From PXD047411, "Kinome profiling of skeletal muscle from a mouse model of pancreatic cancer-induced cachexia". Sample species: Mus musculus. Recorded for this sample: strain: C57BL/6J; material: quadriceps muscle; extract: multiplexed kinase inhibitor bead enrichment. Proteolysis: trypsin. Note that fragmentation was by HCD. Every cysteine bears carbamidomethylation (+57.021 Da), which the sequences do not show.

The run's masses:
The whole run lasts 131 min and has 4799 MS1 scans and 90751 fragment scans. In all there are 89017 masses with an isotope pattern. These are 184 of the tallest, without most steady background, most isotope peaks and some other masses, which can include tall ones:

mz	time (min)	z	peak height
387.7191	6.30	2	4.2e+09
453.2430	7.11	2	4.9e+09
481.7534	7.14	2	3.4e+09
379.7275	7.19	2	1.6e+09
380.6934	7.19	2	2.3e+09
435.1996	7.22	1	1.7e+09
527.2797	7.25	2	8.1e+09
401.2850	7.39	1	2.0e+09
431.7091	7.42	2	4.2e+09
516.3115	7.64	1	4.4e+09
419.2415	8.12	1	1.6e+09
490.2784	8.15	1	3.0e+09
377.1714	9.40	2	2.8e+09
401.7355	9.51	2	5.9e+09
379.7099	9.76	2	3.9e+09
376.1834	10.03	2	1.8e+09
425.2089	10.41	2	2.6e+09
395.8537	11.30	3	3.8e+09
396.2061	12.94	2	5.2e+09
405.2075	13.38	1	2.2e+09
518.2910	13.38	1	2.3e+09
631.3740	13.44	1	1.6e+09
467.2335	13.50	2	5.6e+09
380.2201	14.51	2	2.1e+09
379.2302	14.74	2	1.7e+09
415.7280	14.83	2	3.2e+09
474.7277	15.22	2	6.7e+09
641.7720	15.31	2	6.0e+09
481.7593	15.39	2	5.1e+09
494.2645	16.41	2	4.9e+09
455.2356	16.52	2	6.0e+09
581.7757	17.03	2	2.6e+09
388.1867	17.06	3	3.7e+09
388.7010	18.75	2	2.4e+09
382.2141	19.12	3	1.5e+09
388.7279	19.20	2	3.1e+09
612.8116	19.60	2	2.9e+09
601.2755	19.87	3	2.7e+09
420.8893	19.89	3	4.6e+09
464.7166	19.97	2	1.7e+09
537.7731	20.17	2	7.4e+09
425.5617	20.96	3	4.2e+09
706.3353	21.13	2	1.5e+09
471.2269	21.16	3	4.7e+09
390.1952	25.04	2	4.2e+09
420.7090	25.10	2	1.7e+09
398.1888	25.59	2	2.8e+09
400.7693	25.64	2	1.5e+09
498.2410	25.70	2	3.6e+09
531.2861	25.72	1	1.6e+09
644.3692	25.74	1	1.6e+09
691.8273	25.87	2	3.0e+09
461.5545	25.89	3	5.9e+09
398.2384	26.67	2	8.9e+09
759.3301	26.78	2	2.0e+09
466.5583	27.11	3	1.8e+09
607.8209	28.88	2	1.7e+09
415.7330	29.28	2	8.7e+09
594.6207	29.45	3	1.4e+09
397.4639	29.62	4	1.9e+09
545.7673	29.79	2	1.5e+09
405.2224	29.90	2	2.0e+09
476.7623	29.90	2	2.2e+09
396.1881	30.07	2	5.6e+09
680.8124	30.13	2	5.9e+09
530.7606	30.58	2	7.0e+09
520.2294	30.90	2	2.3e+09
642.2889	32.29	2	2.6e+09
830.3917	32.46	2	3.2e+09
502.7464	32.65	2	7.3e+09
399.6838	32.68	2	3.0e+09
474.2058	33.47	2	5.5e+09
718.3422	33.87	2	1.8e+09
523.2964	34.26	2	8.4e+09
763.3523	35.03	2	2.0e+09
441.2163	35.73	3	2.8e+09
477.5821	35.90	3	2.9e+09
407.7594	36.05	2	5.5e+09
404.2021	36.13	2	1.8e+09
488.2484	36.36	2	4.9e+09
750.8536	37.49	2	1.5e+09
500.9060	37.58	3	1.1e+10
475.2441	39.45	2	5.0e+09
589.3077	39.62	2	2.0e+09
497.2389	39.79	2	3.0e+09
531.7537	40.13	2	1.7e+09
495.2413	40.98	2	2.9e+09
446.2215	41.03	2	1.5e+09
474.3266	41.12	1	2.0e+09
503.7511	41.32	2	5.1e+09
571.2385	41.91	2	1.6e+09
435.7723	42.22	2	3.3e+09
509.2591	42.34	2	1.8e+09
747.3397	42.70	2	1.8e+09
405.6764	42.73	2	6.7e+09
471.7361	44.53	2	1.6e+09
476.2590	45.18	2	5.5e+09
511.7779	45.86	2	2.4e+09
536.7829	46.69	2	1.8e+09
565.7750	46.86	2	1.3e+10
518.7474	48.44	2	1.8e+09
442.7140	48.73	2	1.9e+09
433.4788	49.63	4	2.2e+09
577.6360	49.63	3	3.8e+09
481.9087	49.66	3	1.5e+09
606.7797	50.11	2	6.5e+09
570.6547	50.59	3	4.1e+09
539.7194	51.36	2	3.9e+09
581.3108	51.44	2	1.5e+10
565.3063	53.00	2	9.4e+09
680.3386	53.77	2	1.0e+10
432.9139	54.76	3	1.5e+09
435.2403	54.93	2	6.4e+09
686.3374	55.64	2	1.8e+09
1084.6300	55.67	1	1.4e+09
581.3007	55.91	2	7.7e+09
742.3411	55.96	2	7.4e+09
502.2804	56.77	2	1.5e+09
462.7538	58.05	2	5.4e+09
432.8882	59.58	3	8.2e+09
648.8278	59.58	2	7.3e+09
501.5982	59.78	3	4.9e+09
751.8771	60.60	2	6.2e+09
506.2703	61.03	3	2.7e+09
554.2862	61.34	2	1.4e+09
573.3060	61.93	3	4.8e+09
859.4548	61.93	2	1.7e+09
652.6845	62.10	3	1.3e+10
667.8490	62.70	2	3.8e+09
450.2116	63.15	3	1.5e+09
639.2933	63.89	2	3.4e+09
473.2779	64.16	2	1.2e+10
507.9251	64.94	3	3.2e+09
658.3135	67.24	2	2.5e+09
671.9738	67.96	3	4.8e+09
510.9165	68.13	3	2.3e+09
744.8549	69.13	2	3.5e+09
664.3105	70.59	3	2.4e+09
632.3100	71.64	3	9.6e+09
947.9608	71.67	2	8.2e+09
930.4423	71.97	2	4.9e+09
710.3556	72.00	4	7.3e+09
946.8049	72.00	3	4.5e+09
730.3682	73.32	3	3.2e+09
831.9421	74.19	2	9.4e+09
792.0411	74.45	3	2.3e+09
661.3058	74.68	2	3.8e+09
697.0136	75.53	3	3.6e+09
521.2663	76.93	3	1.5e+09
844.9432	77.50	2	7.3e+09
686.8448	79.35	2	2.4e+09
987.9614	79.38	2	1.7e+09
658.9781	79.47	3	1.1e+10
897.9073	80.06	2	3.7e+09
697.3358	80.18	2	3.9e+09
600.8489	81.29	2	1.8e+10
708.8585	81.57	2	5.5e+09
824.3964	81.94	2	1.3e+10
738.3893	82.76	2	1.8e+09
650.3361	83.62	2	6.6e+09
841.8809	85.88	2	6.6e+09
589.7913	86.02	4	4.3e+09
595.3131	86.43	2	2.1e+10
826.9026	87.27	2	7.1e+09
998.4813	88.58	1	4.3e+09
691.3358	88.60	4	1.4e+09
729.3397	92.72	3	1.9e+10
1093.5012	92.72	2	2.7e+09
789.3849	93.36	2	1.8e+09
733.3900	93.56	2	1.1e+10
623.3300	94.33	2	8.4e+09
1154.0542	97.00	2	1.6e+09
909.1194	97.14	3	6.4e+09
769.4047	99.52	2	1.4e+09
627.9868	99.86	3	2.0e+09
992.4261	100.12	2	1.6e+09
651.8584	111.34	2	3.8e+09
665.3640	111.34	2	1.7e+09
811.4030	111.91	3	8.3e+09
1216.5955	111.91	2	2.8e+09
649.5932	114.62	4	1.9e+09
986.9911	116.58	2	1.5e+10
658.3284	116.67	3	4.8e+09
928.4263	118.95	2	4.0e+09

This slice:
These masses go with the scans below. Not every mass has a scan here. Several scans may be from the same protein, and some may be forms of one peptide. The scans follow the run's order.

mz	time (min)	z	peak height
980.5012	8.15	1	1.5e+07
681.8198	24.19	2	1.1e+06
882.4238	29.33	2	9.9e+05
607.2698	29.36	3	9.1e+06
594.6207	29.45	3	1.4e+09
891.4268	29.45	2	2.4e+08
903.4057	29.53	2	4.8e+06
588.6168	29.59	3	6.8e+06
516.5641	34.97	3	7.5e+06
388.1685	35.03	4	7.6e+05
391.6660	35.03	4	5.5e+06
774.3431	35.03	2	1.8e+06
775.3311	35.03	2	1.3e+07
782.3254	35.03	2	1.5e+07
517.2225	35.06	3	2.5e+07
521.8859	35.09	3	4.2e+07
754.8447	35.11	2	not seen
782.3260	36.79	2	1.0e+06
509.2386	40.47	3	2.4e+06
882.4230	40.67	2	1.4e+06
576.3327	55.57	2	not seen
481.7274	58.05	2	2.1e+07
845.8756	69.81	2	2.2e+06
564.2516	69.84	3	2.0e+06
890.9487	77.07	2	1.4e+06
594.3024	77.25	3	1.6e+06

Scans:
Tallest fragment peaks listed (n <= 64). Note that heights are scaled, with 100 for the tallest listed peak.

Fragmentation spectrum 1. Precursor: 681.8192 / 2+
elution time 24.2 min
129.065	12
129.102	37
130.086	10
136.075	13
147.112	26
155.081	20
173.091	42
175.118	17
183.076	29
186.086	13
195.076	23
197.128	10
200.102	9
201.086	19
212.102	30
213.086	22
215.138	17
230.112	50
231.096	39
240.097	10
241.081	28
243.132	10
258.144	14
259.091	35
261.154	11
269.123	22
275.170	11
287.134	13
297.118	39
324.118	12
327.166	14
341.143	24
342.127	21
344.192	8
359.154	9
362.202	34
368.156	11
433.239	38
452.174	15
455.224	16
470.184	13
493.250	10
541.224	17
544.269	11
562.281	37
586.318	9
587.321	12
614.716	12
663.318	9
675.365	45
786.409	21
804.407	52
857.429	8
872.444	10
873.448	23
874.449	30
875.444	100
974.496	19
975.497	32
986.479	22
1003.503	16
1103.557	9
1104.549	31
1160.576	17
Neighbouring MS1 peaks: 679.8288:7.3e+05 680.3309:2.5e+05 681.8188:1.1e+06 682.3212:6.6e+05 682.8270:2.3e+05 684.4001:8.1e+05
Proposed sequence: EETQAELEASQK, 0.99
Protein: Myosin-4 (Myh4, Q5SX39)
Annotation: 129.10 y1-H2O; 130.09 y1-NH3; 147.11 y1; 173.09 internal AE-CO; 183.08 internal AE-H2O; 200.10 internal QA; 201.09 internal AE; 212.10 internal TQ-H2O; 215.14 internal EL-CO; 230.11 internal TQ; 231.10 a2; 241.08 b2-H2O; 243.13 internal EL; 258.14 y2-NH3; 259.09 b2; 269.12 internal ASQ-H2O; 275.17 y2; 287.13 internal ASQ; 341.14 internal ETQ-H2O; 342.13 b3-H2O; 344.19 y3-H2O; 359.15 internal ETQ; 362.20 y3; 433.24 y4; 470.18 b4-H2O; 493.25 y9-H2O++; 541.22 b5-H2O; 544.27 y5-H2O; 562.28 y5; 675.37 y6; 804.41 y7; 857.43 y8-H2O; 875.44 y8; 986.48 y9-NH3; 1003.50 y9; 1104.55 y10

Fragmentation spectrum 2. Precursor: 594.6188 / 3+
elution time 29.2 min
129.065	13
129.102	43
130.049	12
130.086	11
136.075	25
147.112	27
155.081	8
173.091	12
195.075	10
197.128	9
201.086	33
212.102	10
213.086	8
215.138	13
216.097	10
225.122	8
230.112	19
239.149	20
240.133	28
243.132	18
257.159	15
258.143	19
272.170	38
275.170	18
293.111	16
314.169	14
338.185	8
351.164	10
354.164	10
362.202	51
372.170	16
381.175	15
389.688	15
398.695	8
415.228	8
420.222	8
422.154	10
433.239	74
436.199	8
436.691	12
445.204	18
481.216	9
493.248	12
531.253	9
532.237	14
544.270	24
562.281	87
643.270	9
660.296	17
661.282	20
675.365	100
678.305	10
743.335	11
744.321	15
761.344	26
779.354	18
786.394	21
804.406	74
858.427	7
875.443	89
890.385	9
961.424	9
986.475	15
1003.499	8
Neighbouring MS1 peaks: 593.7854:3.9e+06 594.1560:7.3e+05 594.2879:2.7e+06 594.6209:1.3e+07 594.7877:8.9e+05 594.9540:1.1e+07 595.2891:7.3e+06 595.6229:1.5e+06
Compared with scan 1, the neutral mass is about 419.21 Da heavier. Shared peaks include scan 1's y2, y3, y4, y5, y6, y7, y8 and y9. Moved by the same mass: that scan's b2 to 678.31 (b5 here).
Proposed sequence: QKYEETQAELEASQK, 0.99
Protein: Myosin-4 (Myh4, Q5SX39)
Annotation: 129.10 y1-H2O; 130.09 y1-NH3; 136.08 immonium Y; 147.11 y1; 173.09 y3-NH3++; 201.09 internal AE; 212.10 internal TQ-H2O; 215.14 internal EL-CO; 216.10 internal SQ; 225.12 internal EL-H2O; 230.11 internal TQ; 239.15 b2-H2O; 240.13 b2-NH3; 243.13 internal EL; 257.16 b2; 258.14 y2-NH3; 275.17 y2; 293.11 internal YE; 314.17 internal AEL; 338.19 y6++; 362.20 y3; 381.18 b6-H2O++; 415.23 y4-H2O; 420.22 b3; 422.15 internal YEE; 433.24 y4; 445.20 b7-H2O++; 481.22 b8-NH3++; 493.25 y9-H2O++; 531.25 b4-H2O; 532.24 b4-NH3; 544.27 y5-H2O; 562.28 y5; 660.30 b5-H2O; 661.28 b5-NH3; 675.37 y6; 678.31 b5; 761.34 b6-H2O; 779.35 b6; 786.39 y7-H2O; 804.41 y7; 875.44 y8; 890.39 b7-NH3; 961.42 b8-NH3; 986.48 y9-NH3; 1003.50 y9

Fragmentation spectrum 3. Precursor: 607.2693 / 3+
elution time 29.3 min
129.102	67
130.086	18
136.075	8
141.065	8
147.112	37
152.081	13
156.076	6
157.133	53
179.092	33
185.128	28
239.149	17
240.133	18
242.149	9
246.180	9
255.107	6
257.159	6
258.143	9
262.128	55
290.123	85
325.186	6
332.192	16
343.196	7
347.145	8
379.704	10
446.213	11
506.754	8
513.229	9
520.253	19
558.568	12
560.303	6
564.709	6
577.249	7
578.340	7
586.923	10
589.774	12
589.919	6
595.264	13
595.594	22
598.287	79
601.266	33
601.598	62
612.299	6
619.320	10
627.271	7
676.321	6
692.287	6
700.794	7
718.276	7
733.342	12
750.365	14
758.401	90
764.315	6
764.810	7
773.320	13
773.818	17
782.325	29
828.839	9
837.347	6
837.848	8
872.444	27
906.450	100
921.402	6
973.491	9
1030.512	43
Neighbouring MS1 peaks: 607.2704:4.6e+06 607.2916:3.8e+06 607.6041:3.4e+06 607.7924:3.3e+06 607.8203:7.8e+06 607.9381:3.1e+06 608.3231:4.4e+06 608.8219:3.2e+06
Proposed sequence: QKYEETQAELEASQK with a calcium ion in place of two protons (+37.947 Da); the site is not settled, 0.25; or something else, 0.75
Protein: Myosin-4 (Myh4, Q5SX39), if the peptide is right
Annotation: 129.10 y1-H2O; 130.09 y1-NH3; 136.08 immonium Y; 147.11 y1; 239.15 b2-H2O; 240.13 b2-NH3; 257.16 b2; 258.14 y2-NH3; 564.71 b9-NH3++; 601.27 parent-H2O+++; 601.60 parent-NH3+++; 627.27 y11-H2O++; 692.29 y12-NH3++; 700.79 y12++; 764.32 b13-H2O++; 764.81 b13-NH3++; 773.32 b13++; 773.82 y13-NH3++; 782.33 y13++; 828.84 b14-NH3++; 837.35 b14++; 837.85 b14++ iso1

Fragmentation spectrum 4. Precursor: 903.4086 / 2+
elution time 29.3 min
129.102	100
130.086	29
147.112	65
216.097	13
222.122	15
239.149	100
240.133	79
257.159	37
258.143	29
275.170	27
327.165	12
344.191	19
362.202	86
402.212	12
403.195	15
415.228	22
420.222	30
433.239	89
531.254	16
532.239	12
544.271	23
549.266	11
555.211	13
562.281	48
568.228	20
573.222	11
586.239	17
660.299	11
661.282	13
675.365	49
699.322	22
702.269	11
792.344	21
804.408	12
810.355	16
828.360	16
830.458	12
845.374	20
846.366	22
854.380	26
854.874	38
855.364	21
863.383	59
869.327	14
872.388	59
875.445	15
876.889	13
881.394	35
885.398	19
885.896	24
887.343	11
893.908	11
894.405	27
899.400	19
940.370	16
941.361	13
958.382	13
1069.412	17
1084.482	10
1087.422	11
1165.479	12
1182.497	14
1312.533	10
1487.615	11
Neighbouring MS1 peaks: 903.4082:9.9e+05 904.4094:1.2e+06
Compared with scan 2, the neutral mass is about 23.97 Da heavier. Recurring here: scan 2's y1, y2, y3, y4, y5, y6, y7 and y8. Shifted by that mass: that scan's b5 to 702.27.
Proposed sequence: QKYEETQAELEASQK, carrying an aluminium ion in place of three protons (+23.958 Da) at an undetermined site, 0.90
Protein: Myosin-4 (Myh4, Q5SX39)
Annotation: 129.10 y1-H2O; 130.09 y1-NH3; 147.11 y1; 216.10 internal SQ; 239.15 b2-H2O; 240.13 b2-NH3; 257.16 b2; 258.14 y2-NH3; 275.17 y2; 344.19 y3-H2O; 362.20 y3; 402.21 b3-H2O; 403.20 b3-NH3; 415.23 y4-H2O; 420.22 b3; 433.24 y4; 531.25 b4-H2O; 532.24 b4-NH3; 544.27 y5-H2O; 549.27 b4; 562.28 y5; 675.37 y6; 702.27 b5; 804.41 y7; 875.45 y8; 894.41 parent-H2O++

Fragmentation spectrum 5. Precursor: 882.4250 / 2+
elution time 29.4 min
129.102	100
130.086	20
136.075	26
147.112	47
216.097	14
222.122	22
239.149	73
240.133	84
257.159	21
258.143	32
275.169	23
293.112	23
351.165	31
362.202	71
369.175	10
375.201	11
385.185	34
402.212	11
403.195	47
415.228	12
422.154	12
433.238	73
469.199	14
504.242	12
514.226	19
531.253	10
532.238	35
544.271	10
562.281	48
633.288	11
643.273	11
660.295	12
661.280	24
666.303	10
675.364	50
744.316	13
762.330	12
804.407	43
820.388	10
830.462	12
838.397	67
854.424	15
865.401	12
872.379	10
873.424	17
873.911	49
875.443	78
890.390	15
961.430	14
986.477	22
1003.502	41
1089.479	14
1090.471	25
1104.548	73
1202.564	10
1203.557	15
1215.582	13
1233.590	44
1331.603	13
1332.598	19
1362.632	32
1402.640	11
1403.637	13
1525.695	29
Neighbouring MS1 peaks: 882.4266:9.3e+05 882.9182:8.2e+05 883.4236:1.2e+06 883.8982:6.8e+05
Proposed sequence: unassigned

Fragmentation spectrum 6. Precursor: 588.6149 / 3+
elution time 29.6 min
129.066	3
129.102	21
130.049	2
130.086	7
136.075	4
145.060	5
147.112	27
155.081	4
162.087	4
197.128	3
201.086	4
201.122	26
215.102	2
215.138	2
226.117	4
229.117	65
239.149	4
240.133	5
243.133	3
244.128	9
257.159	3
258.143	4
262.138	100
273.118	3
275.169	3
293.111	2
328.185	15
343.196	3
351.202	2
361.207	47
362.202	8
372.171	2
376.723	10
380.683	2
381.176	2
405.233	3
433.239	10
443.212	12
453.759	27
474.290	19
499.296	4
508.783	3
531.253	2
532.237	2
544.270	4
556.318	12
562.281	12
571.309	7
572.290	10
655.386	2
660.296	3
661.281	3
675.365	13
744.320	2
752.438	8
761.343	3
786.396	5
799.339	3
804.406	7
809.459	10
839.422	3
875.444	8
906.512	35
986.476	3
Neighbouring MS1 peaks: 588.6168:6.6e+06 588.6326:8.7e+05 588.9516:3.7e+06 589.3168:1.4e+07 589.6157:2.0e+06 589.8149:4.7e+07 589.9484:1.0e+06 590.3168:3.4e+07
Against scan 2, the neutral mass is about 18.01 Da lighter. The peaks in common include that scan's y1, y2, y3, y4, y5, y6, y7 and y8. Moved by the same mass: scan 2's b6 to 761.34.
Proposed sequence: QKYEET[Dehydrated]QAELEASQK, 0.85; or QKYEE[Dehydrated]TQAELEASQK, 0.05
Protein: Myosin-4 (Myh4, Q5SX39)
Annotation (top candidate): 129.10 y1-H2O; 130.09 y1-NH3; 136.08 immonium Y; 147.11 y1; 239.15 b2-H2O; 240.13 b2-NH3; 257.16 b2; 258.14 y2-NH3; 275.17 y2; 362.20 y3; 372.17 b6-H2O++; 381.18 b6++; 433.24 y4; 443.21 internal AELE; 531.25 b4-H2O; 532.24 b4-NH3; 544.27 y5-H2O; 562.28 y5; 660.30 b5-H2O; 661.28 b5-NH3; 675.37 y6; 744.32 b6-NH3; 761.34 b6; 786.40 y7-H2O; 804.41 y7; 875.44 y8; 986.48 y9-NH3

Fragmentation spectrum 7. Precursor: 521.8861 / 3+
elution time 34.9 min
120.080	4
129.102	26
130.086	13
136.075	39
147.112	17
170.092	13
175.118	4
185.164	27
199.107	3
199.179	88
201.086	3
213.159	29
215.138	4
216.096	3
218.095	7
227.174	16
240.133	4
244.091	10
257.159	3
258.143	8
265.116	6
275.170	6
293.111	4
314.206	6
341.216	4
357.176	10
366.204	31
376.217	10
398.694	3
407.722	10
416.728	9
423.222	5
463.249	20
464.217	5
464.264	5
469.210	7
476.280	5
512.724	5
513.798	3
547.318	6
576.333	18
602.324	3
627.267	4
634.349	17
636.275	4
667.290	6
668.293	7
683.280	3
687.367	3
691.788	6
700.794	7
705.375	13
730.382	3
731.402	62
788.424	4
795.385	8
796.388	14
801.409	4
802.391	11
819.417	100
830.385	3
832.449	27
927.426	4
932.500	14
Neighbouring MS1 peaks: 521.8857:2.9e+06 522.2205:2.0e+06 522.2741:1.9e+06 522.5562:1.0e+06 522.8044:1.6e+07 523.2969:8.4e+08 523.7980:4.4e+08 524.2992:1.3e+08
Proposed sequence: YEETQAELEASQK with a calcium ion in place of two protons (+37.947 Da) (unlocalised), 0.35; or something else, 0.65
Protein: Myosin-4 (Myh4, Q5SX39), if the peptide is right
Annotation: 129.10 y1-H2O; 130.09 y1-NH3; 136.08 immonium Y; 147.11 y1; 257.16 y2-H2O; 258.14 y2-NH3; 265.12 a2; 275.17 y2; 293.11 b2; 627.27 y11-H2O++; 636.28 y11++; 691.79 y12-H2O++; 700.79 y12++

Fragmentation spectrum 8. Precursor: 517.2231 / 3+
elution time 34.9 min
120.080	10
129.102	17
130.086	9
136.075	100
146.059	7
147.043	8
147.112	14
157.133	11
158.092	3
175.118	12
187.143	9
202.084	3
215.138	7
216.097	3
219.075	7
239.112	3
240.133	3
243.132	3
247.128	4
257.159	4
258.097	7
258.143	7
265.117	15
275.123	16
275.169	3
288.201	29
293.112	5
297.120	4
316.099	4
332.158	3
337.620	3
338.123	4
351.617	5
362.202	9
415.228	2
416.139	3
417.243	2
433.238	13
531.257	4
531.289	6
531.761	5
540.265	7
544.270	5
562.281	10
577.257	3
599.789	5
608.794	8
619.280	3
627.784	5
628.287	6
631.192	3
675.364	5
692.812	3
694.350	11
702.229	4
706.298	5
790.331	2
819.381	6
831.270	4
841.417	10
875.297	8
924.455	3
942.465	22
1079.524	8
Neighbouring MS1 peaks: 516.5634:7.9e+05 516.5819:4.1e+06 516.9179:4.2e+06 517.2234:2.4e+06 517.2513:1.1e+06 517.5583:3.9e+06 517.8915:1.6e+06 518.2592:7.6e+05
Relative to scan 4, the neutral mass is about 256.16 Da lighter. The peaks in common include scan 4's y1, y2, y3, y4, y5 and y6. Shifted by that mass: scan 4's b4 to 293.11 (b2 here).
Proposed sequence: YEETQAELEASQK + an aluminium ion in place of three protons (+23.958 Da) (site open), 0.90
Protein: Myosin-4 (Myh4, Q5SX39)
Annotation: 129.10 y1-H2O; 130.09 y1-NH3; 136.08 immonium Y; 147.11 y1; 257.16 y2-H2O; 258.14 y2-NH3; 265.12 a2; 275.17 y2; 293.11 b2; 362.20 y3; 415.23 y4-H2O; 433.24 y4; 544.27 y5-H2O; 562.28 y5; 675.36 y6; 875.30 b7

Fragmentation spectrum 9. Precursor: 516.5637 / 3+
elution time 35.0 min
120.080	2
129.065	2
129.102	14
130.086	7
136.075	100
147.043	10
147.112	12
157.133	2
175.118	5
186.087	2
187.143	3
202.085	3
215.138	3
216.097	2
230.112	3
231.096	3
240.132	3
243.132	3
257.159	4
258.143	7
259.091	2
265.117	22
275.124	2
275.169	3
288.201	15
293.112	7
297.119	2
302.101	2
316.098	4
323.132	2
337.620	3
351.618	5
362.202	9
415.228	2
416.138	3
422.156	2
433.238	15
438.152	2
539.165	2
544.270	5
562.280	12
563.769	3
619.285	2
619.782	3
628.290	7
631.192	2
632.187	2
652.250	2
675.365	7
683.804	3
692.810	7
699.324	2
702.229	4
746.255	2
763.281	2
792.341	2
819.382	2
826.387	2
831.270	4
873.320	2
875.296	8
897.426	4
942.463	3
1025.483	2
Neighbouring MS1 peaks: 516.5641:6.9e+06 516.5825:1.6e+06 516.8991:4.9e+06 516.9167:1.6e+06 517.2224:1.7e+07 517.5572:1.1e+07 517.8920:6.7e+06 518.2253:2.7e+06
Relative to scan 8, this peptide measures about 1.98 Da lighter. The peaks in common include scan 8's b2, y1, y2, y3, y4, y5 and y6. Moved by the same mass: that scan's b7 to 873.32.
Proposed sequence: YEETQAELEASQK with a sodium ion in place of a proton (+21.982 Da); the site is not settled, 0.90
Protein: Myosin-4 (Myh4, Q5SX39)
Annotation: 129.10 y1-H2O; 130.09 y1-NH3; 136.08 immonium Y; 147.11 y1; 215.14 internal LE-CO; 216.10 internal SQ; 230.11 internal TQ; 231.10 internal ET; 243.13 internal LE; 257.16 y2-H2O; 258.14 y2-NH3; 259.09 internal EE; 265.12 a2; 275.17 y2; 293.11 b2; 362.20 y3; 415.23 y4-H2O; 422.16 b3; 433.24 y4; 544.27 y5-H2O; 562.28 y5; 563.77 y10++; 619.29 y11-H2O++; 619.78 y11-NH3++; 628.29 y11++; 675.37 y6; 683.80 y12-H2O++; 692.81 y12++; 826.39 y7; 873.32 b7; 897.43 y8; 1025.48 y9

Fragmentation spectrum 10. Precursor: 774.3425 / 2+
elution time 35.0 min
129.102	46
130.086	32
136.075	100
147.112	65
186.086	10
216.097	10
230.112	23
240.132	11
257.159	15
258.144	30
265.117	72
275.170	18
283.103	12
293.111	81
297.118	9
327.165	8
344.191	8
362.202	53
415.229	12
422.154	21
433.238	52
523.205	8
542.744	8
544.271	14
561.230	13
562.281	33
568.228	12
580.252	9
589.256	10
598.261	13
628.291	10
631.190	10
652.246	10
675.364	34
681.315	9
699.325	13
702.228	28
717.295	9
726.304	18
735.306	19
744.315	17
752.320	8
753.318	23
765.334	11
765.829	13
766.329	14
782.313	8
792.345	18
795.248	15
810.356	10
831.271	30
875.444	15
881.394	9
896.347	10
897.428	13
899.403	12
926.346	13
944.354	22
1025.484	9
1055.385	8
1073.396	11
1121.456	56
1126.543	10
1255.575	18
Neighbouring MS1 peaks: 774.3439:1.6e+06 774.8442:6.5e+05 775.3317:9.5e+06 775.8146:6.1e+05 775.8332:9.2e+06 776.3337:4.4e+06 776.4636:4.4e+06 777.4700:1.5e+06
Same neutral mass as scan 9, at another charge and at about the same time. Shared peaks include scan 9's y2, y3, y4, y5, y6, y8, y9 and y11++.
Proposed sequence: YEETQAELEASQK, carrying a sodium ion in place of a proton (+21.982 Da) at an undetermined site, 0.90
Protein: Myosin-4 (Myh4, Q5SX39)
Annotation: 129.10 y1-H2O; 130.09 y1-NH3; 136.08 immonium Y; 147.11 y1; 216.10 internal SQ; 230.11 internal TQ; 257.16 y2-H2O; 258.14 y2-NH3; 265.12 a2; 275.17 y2; 293.11 b2; 344.19 y3-H2O; 362.20 y3; 415.23 y4-H2O; 422.15 b3; 433.24 y4; 523.21 b4; 544.27 y5-H2O; 562.28 y5; 628.29 y11++; 675.36 y6; 765.33 parent-H2O++; 765.83 parent-NH3++; 766.33 parent-NH3++ iso1; 897.43 y8; 1025.48 y9; 1255.58 y11

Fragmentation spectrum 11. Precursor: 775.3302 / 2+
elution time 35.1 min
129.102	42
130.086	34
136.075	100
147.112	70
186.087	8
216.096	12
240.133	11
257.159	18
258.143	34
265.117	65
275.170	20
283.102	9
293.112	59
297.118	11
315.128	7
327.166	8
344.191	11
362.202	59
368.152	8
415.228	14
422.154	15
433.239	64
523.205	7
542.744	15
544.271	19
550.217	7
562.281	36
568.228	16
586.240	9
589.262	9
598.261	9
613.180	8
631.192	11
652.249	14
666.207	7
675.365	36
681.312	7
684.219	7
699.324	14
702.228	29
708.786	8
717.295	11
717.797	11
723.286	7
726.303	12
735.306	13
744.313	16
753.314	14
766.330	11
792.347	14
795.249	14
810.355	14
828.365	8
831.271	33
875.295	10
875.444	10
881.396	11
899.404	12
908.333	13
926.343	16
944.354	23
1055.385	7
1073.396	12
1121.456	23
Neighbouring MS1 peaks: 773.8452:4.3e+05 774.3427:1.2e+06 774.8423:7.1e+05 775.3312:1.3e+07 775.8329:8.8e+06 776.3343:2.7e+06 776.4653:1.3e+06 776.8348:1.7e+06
Same neutral mass as scan 8, at another charge and at about the same time. A modification may sit on another residue here, which would move the fragments between the two sites. The peaks in common include that scan's b2, b7, y1, y2, y3, y4, y5 and y6.
Proposed sequence: YEETQAELEASQK plus an aluminium ion in place of three protons (+23.958 Da), site not determined, 0.90
Protein: Myosin-4 (Myh4, Q5SX39)
Annotation: 129.10 y1-H2O; 130.09 y1-NH3; 136.08 immonium Y; 147.11 y1; 216.10 internal SQ; 257.16 y2-H2O; 258.14 y2-NH3; 265.12 a2; 275.17 y2; 293.11 b2; 344.19 y3-H2O; 362.20 y3; 415.23 y4-H2O; 422.15 b3; 433.24 y4; 523.21 b4; 544.27 y5-H2O; 562.28 y5; 675.37 y6; 766.33 parent-H2O++; 810.36 y7-H2O; 828.37 y7; 875.30 b7; 881.40 y8-H2O; 899.40 y8

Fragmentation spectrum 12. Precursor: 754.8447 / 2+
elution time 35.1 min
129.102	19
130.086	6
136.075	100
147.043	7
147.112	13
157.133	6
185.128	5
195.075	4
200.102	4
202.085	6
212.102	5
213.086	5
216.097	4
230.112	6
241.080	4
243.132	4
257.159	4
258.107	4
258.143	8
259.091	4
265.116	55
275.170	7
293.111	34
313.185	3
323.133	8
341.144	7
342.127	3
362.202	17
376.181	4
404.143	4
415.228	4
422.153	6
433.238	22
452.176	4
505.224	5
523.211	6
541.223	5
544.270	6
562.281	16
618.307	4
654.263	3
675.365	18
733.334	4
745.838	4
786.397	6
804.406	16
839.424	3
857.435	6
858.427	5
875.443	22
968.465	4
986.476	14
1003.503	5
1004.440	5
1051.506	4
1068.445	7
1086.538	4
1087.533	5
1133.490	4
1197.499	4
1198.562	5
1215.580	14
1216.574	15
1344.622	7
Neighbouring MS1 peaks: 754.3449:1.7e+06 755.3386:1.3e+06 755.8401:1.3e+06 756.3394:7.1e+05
Proposed sequence: YEETQ[Ammonia-loss]AELEASQK, 0.40; or something else, 0.60
Protein: Myosin-4 (Myh4, Q5SX39), if the peptide is right
Annotation: 129.10 y1-H2O; 130.09 y1-NH3; 136.08 immonium Y; 147.11 y1; 195.08 internal TQ[Ammonia-loss]-H2O; 213.09 internal TQ[Ammonia-loss]; 216.10 internal SQ; 241.08 internal EE-H2O; 243.13 internal EL; 257.16 y2-H2O; 258.14 y2-NH3; 259.09 internal EE; 265.12 a2; 275.17 y2; 293.11 b2; 342.13 internal ETQ[Ammonia-loss]; 362.20 y3; 404.14 b3-H2O; 415.23 y4-H2O; 422.15 b3; 433.24 y4; 544.27 y10++; 562.28 y5; 675.37 y6; 745.84 parent-H2O++; 786.40 y7-H2O; 804.41 y7; 857.44 y8-H2O; 875.44 y8; 968.47 y9-H2O; 986.48 y9; 1198.56 y11-H2O; 1216.57 y11

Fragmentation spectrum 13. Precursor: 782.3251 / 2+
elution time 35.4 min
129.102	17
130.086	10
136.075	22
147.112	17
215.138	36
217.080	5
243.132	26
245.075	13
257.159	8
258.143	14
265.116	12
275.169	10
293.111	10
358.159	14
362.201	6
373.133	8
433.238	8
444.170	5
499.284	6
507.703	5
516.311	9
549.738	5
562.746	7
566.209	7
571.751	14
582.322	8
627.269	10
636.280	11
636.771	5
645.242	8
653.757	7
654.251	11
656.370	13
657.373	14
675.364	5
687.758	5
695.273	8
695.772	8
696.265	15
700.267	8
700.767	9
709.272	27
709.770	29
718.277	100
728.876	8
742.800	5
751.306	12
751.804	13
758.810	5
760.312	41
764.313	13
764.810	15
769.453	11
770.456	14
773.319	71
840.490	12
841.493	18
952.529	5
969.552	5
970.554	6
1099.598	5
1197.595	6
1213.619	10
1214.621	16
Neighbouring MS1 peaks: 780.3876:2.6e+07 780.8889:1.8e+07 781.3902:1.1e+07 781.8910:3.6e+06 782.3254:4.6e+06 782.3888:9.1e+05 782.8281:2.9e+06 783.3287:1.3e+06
Against scan 8, this peptide measures about 13.99 Da heavier. Recurring here: scan 8's b2, y1, y2, y3, y4 and y6.
Proposed sequence: YEETQAELEASQK with a calcium ion in place of two protons (+37.947 Da); the site is not settled, 0.90
Protein: Myosin-4 (Myh4, Q5SX39)
Annotation: 129.10 y1-H2O; 130.09 y1-NH3; 136.08 immonium Y; 147.11 y1; 257.16 y2-H2O; 258.14 y2-NH3; 265.12 a2; 275.17 y2; 293.11 b2; 362.20 y3; 433.24 y4; 562.75 y10-H2O++; 571.75 y10++; 627.27 y11-H2O++; 675.36 y6; 773.32 parent-H2O++

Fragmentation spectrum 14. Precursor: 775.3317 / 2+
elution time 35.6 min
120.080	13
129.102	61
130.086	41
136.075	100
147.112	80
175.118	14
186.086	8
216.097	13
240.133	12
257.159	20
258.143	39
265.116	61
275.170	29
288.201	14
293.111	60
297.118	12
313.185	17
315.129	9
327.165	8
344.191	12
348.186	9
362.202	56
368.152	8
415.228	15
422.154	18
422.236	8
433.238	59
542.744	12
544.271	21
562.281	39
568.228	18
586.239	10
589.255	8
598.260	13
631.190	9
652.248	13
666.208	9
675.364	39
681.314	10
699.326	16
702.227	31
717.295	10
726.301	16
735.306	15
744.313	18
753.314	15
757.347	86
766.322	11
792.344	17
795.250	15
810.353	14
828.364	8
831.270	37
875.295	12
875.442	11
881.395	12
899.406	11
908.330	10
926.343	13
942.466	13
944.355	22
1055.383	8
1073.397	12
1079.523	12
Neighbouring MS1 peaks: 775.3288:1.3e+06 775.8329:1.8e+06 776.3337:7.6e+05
Same neutral mass as scan 8, in a different charge state. A modification may sit on another residue here, which would move the fragments between the two sites. The peaks in common include that scan's b2, b7, y1, y2, y3, y4, y5 and y6.
Proposed sequence: YEETQAELEASQK, carrying an aluminium ion in place of three protons (+23.958 Da) at an undetermined site, 0.90
Protein: Myosin-4 (Myh4, Q5SX39)
Annotation: 129.10 y1-H2O; 130.09 y1-NH3; 136.08 immonium Y; 147.11 y1; 216.10 internal SQ; 257.16 y2-H2O; 258.14 y2-NH3; 265.12 a2; 275.17 y2; 293.11 b2; 344.19 y3-H2O; 362.20 y3; 415.23 y4-H2O; 422.15 b3; 433.24 y4; 544.27 y5-H2O; 562.28 y5; 675.36 y6; 766.32 parent-H2O++; 810.35 y7-H2O; 828.36 y7; 875.30 b7; 881.40 y8-H2O; 899.41 y8

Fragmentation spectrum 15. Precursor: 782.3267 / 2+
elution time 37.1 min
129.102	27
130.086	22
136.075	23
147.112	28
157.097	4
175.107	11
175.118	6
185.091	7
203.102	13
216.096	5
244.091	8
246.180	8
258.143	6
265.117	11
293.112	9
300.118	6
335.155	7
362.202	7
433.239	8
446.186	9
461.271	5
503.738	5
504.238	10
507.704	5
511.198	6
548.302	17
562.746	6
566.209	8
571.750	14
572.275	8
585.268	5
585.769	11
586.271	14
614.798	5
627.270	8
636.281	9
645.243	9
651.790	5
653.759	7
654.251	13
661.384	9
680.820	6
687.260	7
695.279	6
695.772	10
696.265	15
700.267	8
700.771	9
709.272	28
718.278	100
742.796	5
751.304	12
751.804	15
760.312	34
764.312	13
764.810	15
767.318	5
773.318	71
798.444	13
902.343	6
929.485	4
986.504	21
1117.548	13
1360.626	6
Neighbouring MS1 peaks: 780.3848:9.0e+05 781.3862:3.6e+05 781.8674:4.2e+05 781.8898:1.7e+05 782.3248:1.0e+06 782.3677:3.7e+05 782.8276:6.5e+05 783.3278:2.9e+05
Proposed sequence: YEETQAELEASQK and a calcium ion in place of two protons (+37.947 Da), position not fixed by the fragments, 0.40; or something else, 0.60
Protein: Myosin-4 (Myh4, Q5SX39), if the peptide is right
Annotation: 129.10 y1-H2O; 130.09 y1-NH3; 136.08 immonium Y; 147.11 y1; 258.14 y2-NH3; 265.12 a2; 293.11 b2; 362.20 y3; 433.24 y4; 562.75 y10-H2O++; 571.75 y10++; 627.27 y11-H2O++; 773.32 parent-H2O++

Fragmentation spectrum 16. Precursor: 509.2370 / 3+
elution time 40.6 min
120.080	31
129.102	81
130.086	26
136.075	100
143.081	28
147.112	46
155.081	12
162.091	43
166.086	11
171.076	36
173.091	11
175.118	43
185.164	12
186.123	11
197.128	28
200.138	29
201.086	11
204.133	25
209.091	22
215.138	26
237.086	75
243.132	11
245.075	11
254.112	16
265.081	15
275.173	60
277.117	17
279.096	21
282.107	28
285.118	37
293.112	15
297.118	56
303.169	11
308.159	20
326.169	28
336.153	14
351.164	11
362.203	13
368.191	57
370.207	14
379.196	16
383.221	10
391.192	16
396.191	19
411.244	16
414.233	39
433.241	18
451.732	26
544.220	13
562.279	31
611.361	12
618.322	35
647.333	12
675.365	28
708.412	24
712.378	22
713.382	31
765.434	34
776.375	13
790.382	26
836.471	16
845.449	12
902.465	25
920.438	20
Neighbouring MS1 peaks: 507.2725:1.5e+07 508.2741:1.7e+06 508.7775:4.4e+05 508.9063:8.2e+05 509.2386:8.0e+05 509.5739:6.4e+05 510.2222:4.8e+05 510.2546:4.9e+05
Against scan 9, this peptide measures about 21.98 Da lighter. Recurring here: that scan's b2, y1, y2, y3, y4, y5 and y6.
Proposed sequence: YEETQAELEASQK, 0.99
Protein: Myosin-4 (Myh4, Q5SX39)
Annotation: 129.10 y1-H2O; 130.09 y1-NH3; 136.08 immonium Y; 147.11 y1; 173.09 y3-NH3++; 275.17 y2; 293.11 b2; 362.20 y3; 433.24 y4; 562.28 y5; 675.37 y6

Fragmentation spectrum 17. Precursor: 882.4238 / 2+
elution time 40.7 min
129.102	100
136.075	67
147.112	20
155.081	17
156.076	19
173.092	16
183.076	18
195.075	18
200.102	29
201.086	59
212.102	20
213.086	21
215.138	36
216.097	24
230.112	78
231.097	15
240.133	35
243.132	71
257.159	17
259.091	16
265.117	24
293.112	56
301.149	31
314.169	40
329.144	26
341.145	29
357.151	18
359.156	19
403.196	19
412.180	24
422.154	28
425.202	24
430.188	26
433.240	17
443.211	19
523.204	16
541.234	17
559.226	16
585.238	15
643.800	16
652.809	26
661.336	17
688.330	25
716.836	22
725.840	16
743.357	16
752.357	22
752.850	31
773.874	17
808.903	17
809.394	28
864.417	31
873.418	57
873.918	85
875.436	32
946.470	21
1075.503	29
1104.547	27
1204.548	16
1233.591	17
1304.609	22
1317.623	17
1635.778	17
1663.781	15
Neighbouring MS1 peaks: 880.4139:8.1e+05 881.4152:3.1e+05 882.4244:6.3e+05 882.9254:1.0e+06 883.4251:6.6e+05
The same neutral mass as scan 6, in a different charge state, but 11 min later. A modification may sit on another residue here, which would move the fragments between the two sites. Shared peaks include that scan's b2, y1, y4 and y8.
Proposed sequence: QKYE[Dehydrated]ETQAELEASQK, 0.85; or something else, 0.15
Protein: Myosin-4 (Myh4, Q5SX39)
Annotation: 129.10 y1-H2O; 136.08 immonium Y; 147.11 y1; 240.13 b2-NH3; 257.16 b2; 301.15 internal TQA; 314.17 internal AEL; 329.14 internal QAE; 341.15 internal ETQ-H2O; 359.16 internal ETQ; 403.20 b3-NH3; 430.19 internal ETQA; 433.24 y4; 443.21 internal AELE; 809.39 y14-H2O++; 873.42 parent-H2O++; 873.92 parent-NH3++; 875.44 y8; 1104.55 y10; 1233.59 y11; 1635.78 y14

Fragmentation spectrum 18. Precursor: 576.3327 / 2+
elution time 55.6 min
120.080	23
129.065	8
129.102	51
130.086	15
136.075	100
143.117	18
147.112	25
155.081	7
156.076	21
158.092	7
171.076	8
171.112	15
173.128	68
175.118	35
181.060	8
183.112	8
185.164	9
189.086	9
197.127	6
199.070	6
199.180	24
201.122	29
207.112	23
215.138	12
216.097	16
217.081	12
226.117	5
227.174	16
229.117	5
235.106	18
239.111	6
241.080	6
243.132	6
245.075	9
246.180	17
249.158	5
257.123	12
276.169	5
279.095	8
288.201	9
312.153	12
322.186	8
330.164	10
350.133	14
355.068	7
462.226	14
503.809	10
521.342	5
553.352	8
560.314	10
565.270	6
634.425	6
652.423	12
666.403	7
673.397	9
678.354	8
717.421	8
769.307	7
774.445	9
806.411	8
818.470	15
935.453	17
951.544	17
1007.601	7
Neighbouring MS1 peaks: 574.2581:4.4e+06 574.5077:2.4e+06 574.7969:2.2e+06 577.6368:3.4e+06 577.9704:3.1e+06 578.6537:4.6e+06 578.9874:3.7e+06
Proposed sequence: SLSTELFKVK, 0.99
Protein: Myosin-4 (Myh4, Q5SX39)
Annotation: 120.08 immonium F; 129.10 y1-H2O; 130.09 y1-NH3; 147.11 y1; 173.13 a2; 183.11 b2-H2O; 201.12 b2; 246.18 y2; 521.34 y4; 634.43 y5; 951.54 y8

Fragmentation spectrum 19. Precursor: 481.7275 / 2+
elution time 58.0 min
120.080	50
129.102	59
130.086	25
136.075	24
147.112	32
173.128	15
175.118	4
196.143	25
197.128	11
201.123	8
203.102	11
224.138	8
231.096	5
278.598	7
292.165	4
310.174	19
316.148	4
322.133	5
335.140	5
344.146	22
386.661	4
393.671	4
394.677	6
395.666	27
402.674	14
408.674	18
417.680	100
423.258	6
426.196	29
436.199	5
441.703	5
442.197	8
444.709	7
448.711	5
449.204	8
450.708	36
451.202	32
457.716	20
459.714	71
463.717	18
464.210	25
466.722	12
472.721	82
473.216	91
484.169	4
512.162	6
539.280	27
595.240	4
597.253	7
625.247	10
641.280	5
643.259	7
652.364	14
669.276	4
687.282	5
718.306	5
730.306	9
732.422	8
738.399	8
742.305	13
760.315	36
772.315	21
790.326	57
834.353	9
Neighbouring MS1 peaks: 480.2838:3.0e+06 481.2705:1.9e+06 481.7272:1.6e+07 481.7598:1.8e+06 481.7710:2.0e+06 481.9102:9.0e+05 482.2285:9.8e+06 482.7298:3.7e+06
Proposed sequence: none found

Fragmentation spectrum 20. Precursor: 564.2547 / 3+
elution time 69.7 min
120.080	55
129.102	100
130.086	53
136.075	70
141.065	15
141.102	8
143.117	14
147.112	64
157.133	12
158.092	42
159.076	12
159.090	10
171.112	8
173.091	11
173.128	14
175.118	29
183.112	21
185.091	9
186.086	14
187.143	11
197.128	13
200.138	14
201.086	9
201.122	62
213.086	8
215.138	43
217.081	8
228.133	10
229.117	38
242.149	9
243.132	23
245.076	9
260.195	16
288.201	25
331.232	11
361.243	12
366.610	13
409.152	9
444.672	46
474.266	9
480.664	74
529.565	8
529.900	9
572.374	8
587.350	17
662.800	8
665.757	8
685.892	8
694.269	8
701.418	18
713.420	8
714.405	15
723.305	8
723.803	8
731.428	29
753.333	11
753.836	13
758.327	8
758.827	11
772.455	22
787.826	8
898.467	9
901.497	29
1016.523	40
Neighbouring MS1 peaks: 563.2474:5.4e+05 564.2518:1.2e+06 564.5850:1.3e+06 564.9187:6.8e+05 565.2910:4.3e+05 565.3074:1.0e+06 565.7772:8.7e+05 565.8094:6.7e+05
Proposed sequence: NAYEESLDQLETLK with a potassium ion in place of a proton (+37.956 Da) (unlocalised), 0.40; or something else, 0.60
Protein: Myosin-4 (Myh4, Q5SX39) (or a close relative), if the peptide is right
Annotation: 129.10 y1-H2O; 130.09 y1-NH3; 136.08 immonium Y; 147.11 y1; 158.09 a2; 186.09 b2; 260.20 y2; 361.24 y3; 662.80 y11-H2O++; 713.42 y6-H2O; 714.41 y6-NH3; 731.43 y6; 753.33 y12++; 753.84 y12++ iso1

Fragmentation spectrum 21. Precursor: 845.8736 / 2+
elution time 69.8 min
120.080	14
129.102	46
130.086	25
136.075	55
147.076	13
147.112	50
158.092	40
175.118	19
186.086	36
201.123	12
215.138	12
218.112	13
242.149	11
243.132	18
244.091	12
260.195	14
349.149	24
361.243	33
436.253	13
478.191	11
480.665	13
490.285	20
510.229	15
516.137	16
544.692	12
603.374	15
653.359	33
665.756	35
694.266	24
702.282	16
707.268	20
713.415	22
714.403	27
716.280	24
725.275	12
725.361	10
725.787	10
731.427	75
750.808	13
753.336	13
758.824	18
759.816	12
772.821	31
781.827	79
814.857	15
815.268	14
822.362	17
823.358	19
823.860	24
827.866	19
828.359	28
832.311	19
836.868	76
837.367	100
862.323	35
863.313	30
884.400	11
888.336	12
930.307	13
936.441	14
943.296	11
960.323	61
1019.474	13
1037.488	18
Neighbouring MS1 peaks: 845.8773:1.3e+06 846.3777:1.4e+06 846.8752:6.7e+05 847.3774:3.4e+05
Proposed sequence: NAYEESLDQLETLK with a calcium ion in place of two protons (+37.947 Da); the site is not settled, 0.90
Protein: Myosin-4 (Myh4, Q5SX39) (or a close relative)
Annotation: 129.10 y1-H2O; 130.09 y1-NH3; 136.08 immonium Y; 147.11 y1; 158.09 a2; 186.09 b2; 201.12 internal SL; 215.14 internal TL; 242.15 internal QL; 243.13 internal LE; 260.20 y2; 349.15 b3; 361.24 y3; 478.19 b4; 490.29 y4; 603.37 y5; 694.27 b6; 713.42 y6-H2O; 714.40 y6-NH3; 731.43 y6; 753.34 y12++; 836.87 parent-H2O++; 837.37 parent-NH3++; 884.40 y7; 943.30 b8-NH3; 960.32 b8

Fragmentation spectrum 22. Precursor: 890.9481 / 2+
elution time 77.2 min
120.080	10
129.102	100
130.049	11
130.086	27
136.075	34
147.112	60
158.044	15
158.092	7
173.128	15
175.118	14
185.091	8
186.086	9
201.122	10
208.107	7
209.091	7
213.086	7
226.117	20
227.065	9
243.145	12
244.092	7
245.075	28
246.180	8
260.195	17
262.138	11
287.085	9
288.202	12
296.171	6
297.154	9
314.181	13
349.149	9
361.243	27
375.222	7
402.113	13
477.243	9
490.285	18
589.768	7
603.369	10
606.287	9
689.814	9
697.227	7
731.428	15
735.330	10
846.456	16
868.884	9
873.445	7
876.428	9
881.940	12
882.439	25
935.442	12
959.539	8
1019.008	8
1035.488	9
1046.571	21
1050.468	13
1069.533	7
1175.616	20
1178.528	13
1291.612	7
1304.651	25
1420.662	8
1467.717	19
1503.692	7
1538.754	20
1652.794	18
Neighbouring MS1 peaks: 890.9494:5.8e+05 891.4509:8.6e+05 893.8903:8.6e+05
Relative to scan 21, this peptide measures about 90.15 Da heavier. Recurring here: scan 21's y1, y2, y3, y4, y5 and y6. Shifted by that mass: that scan's b8 to 1050.47 (b9 here).
Proposed sequence: KNAYEESLDQLETLK, 0.99
Protein: Myosin-4 (Myh4, Q5SX39) (or a close relative)
Annotation: 129.10 y1-H2O; 130.09 y1-NH3; 136.08 immonium Y; 147.11 y1; 158.09 internal NA-CO; 173.13 internal SL-CO; 186.09 internal NA; 201.12 internal SL; 226.12 b2-NH3; 243.15 b2; 244.09 internal DQ; 260.20 y2; 296.17 b3-H2O; 297.15 b3-NH3; 314.18 b3; 349.15 internal NAY; 361.24 y3; 477.24 b4; 490.29 y4; 589.77 b10++; 603.37 y5; 606.29 b5; 731.43 y6; 735.33 b6; 846.46 y7; 881.94 parent-H2O++; 882.44 parent-NH3++; 935.44 b8; 959.54 y8; 1046.57 y9; 1050.47 b9; 1175.62 y10; 1178.53 b10; 1291.61 b11; 1304.65 y11; 1420.66 b12; 1467.72 y12; 1503.69 b13-H2O; 1538.75 y13; 1652.79 y14

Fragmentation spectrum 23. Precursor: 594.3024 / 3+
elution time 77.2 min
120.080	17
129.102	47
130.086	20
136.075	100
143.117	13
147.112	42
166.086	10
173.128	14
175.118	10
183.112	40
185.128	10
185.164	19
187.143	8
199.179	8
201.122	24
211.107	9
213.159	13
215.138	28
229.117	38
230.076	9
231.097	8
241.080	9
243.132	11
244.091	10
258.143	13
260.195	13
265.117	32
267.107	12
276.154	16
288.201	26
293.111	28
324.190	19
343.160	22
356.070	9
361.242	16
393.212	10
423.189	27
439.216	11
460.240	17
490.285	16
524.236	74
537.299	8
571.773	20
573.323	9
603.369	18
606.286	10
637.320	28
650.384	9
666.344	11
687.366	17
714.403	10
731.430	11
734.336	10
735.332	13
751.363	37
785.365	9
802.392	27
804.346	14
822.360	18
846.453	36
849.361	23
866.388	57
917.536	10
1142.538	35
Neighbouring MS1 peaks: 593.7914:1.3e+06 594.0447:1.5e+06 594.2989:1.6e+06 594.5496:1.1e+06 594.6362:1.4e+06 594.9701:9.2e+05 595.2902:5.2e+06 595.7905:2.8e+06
The same neutral mass as scan 22, in a different charge state and at about the same time. The peaks in common include scan 22's b6, y1, y2, y3, y4, y5, y6 and y7.
Proposed sequence: KNAYEESLDQLETLK, 0.99
Protein: Myosin-4 (Myh4, Q5SX39) (or a close relative)
Annotation: 129.10 y1-H2O; 130.09 y1-NH3; 136.08 immonium Y; 147.11 y1; 260.20 y2; 361.24 y3; 490.29 y4; 603.37 y5; 606.29 b5; 714.40 y6-NH3; 731.43 y6; 735.33 b6; 804.35 b7-H2O; 822.36 b7; 846.45 y7

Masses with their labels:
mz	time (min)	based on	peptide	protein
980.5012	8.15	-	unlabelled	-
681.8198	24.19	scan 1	EETQAELEASQK	Myh4
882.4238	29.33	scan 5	unlabelled	-
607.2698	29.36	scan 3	QKYEETQAELEASQK, carrying a calcium ion in place of two protons (+37.947 Da) at an undetermined site (only a guess)	Myh4, if the peptide is right
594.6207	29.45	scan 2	QKYEETQAELEASQK	Myh4
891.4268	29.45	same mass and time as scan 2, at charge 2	QKYEETQAELEASQK	Myh4
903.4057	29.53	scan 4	QKYEETQAELEASQK and an aluminium ion in place of three protons (+23.958 Da), position not fixed by the fragments	Myh4
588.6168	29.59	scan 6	QKYEET[Dehydrated]QAELEASQK (site uncertain)	Myh4
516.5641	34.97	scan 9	YEETQAELEASQK and a sodium ion in place of a proton (+21.982 Da), position not fixed by the fragments	Myh4
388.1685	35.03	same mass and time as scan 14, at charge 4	YEETQAELEASQK and an aluminium ion in place of three protons (+23.958 Da), position not fixed by the fragments	Myh4
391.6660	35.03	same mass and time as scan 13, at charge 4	YEETQAELEASQK + a calcium ion in place of two protons (+37.947 Da) (site open)	Myh4
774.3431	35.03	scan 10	YEETQAELEASQK with a sodium ion in place of a proton (+21.982 Da); the site is not settled	Myh4
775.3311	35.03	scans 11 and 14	YEETQAELEASQK, carrying an aluminium ion in place of three protons (+23.958 Da) at an undetermined site	Myh4
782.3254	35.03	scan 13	YEETQAELEASQK plus a calcium ion in place of two protons (+37.947 Da), site not determined	Myh4
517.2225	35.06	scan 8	YEETQAELEASQK with an aluminium ion in place of three protons (+23.958 Da) (unlocalised)	Myh4
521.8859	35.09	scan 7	YEETQAELEASQK, carrying a calcium ion in place of two protons (+37.947 Da) at an undetermined site (only a guess)	Myh4, if the peptide is right
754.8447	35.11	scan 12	YEETQ[Ammonia-loss]AELEASQK (only a guess)	Myh4, if the peptide is right
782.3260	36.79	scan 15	YEETQAELEASQK + a calcium ion in place of two protons (+37.947 Da) (site open) (only a guess)	Myh4, if the peptide is right
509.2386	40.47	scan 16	YEETQAELEASQK	Myh4
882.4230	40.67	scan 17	QKYE[Dehydrated]ETQAELEASQK	Myh4
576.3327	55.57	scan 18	SLSTELFKVK	Myh4
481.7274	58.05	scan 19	unlabelled	-
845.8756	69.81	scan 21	NAYEESLDQLETLK plus a calcium ion in place of two protons (+37.947 Da), site not determined	Myh4 (or a close relative)
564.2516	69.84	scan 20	NAYEESLDQLETLK + a potassium ion in place of a proton (+37.956 Da) (site open) (only a guess)	Myh4 (or a close relative), if the peptide is right
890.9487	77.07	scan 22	KNAYEESLDQLETLK	Myh4 (or a close relative)
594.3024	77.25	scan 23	KNAYEESLDQLETLK	Myh4 (or a close relative)

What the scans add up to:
- Scans 1, 2, 4, 6, 8, 9, 10, 11, 13, 14, 16, 17, 18, 21, 22 and 23: 6 peptides of Myosin-4 (Myh4, Q5SX39). These scans cover residues 1462-1476 and 1480-1503 of its 1939 residues. 2 of the peptides could also come from a close relative. Scans 3, 7, 12, 15 and 20 may belong here too.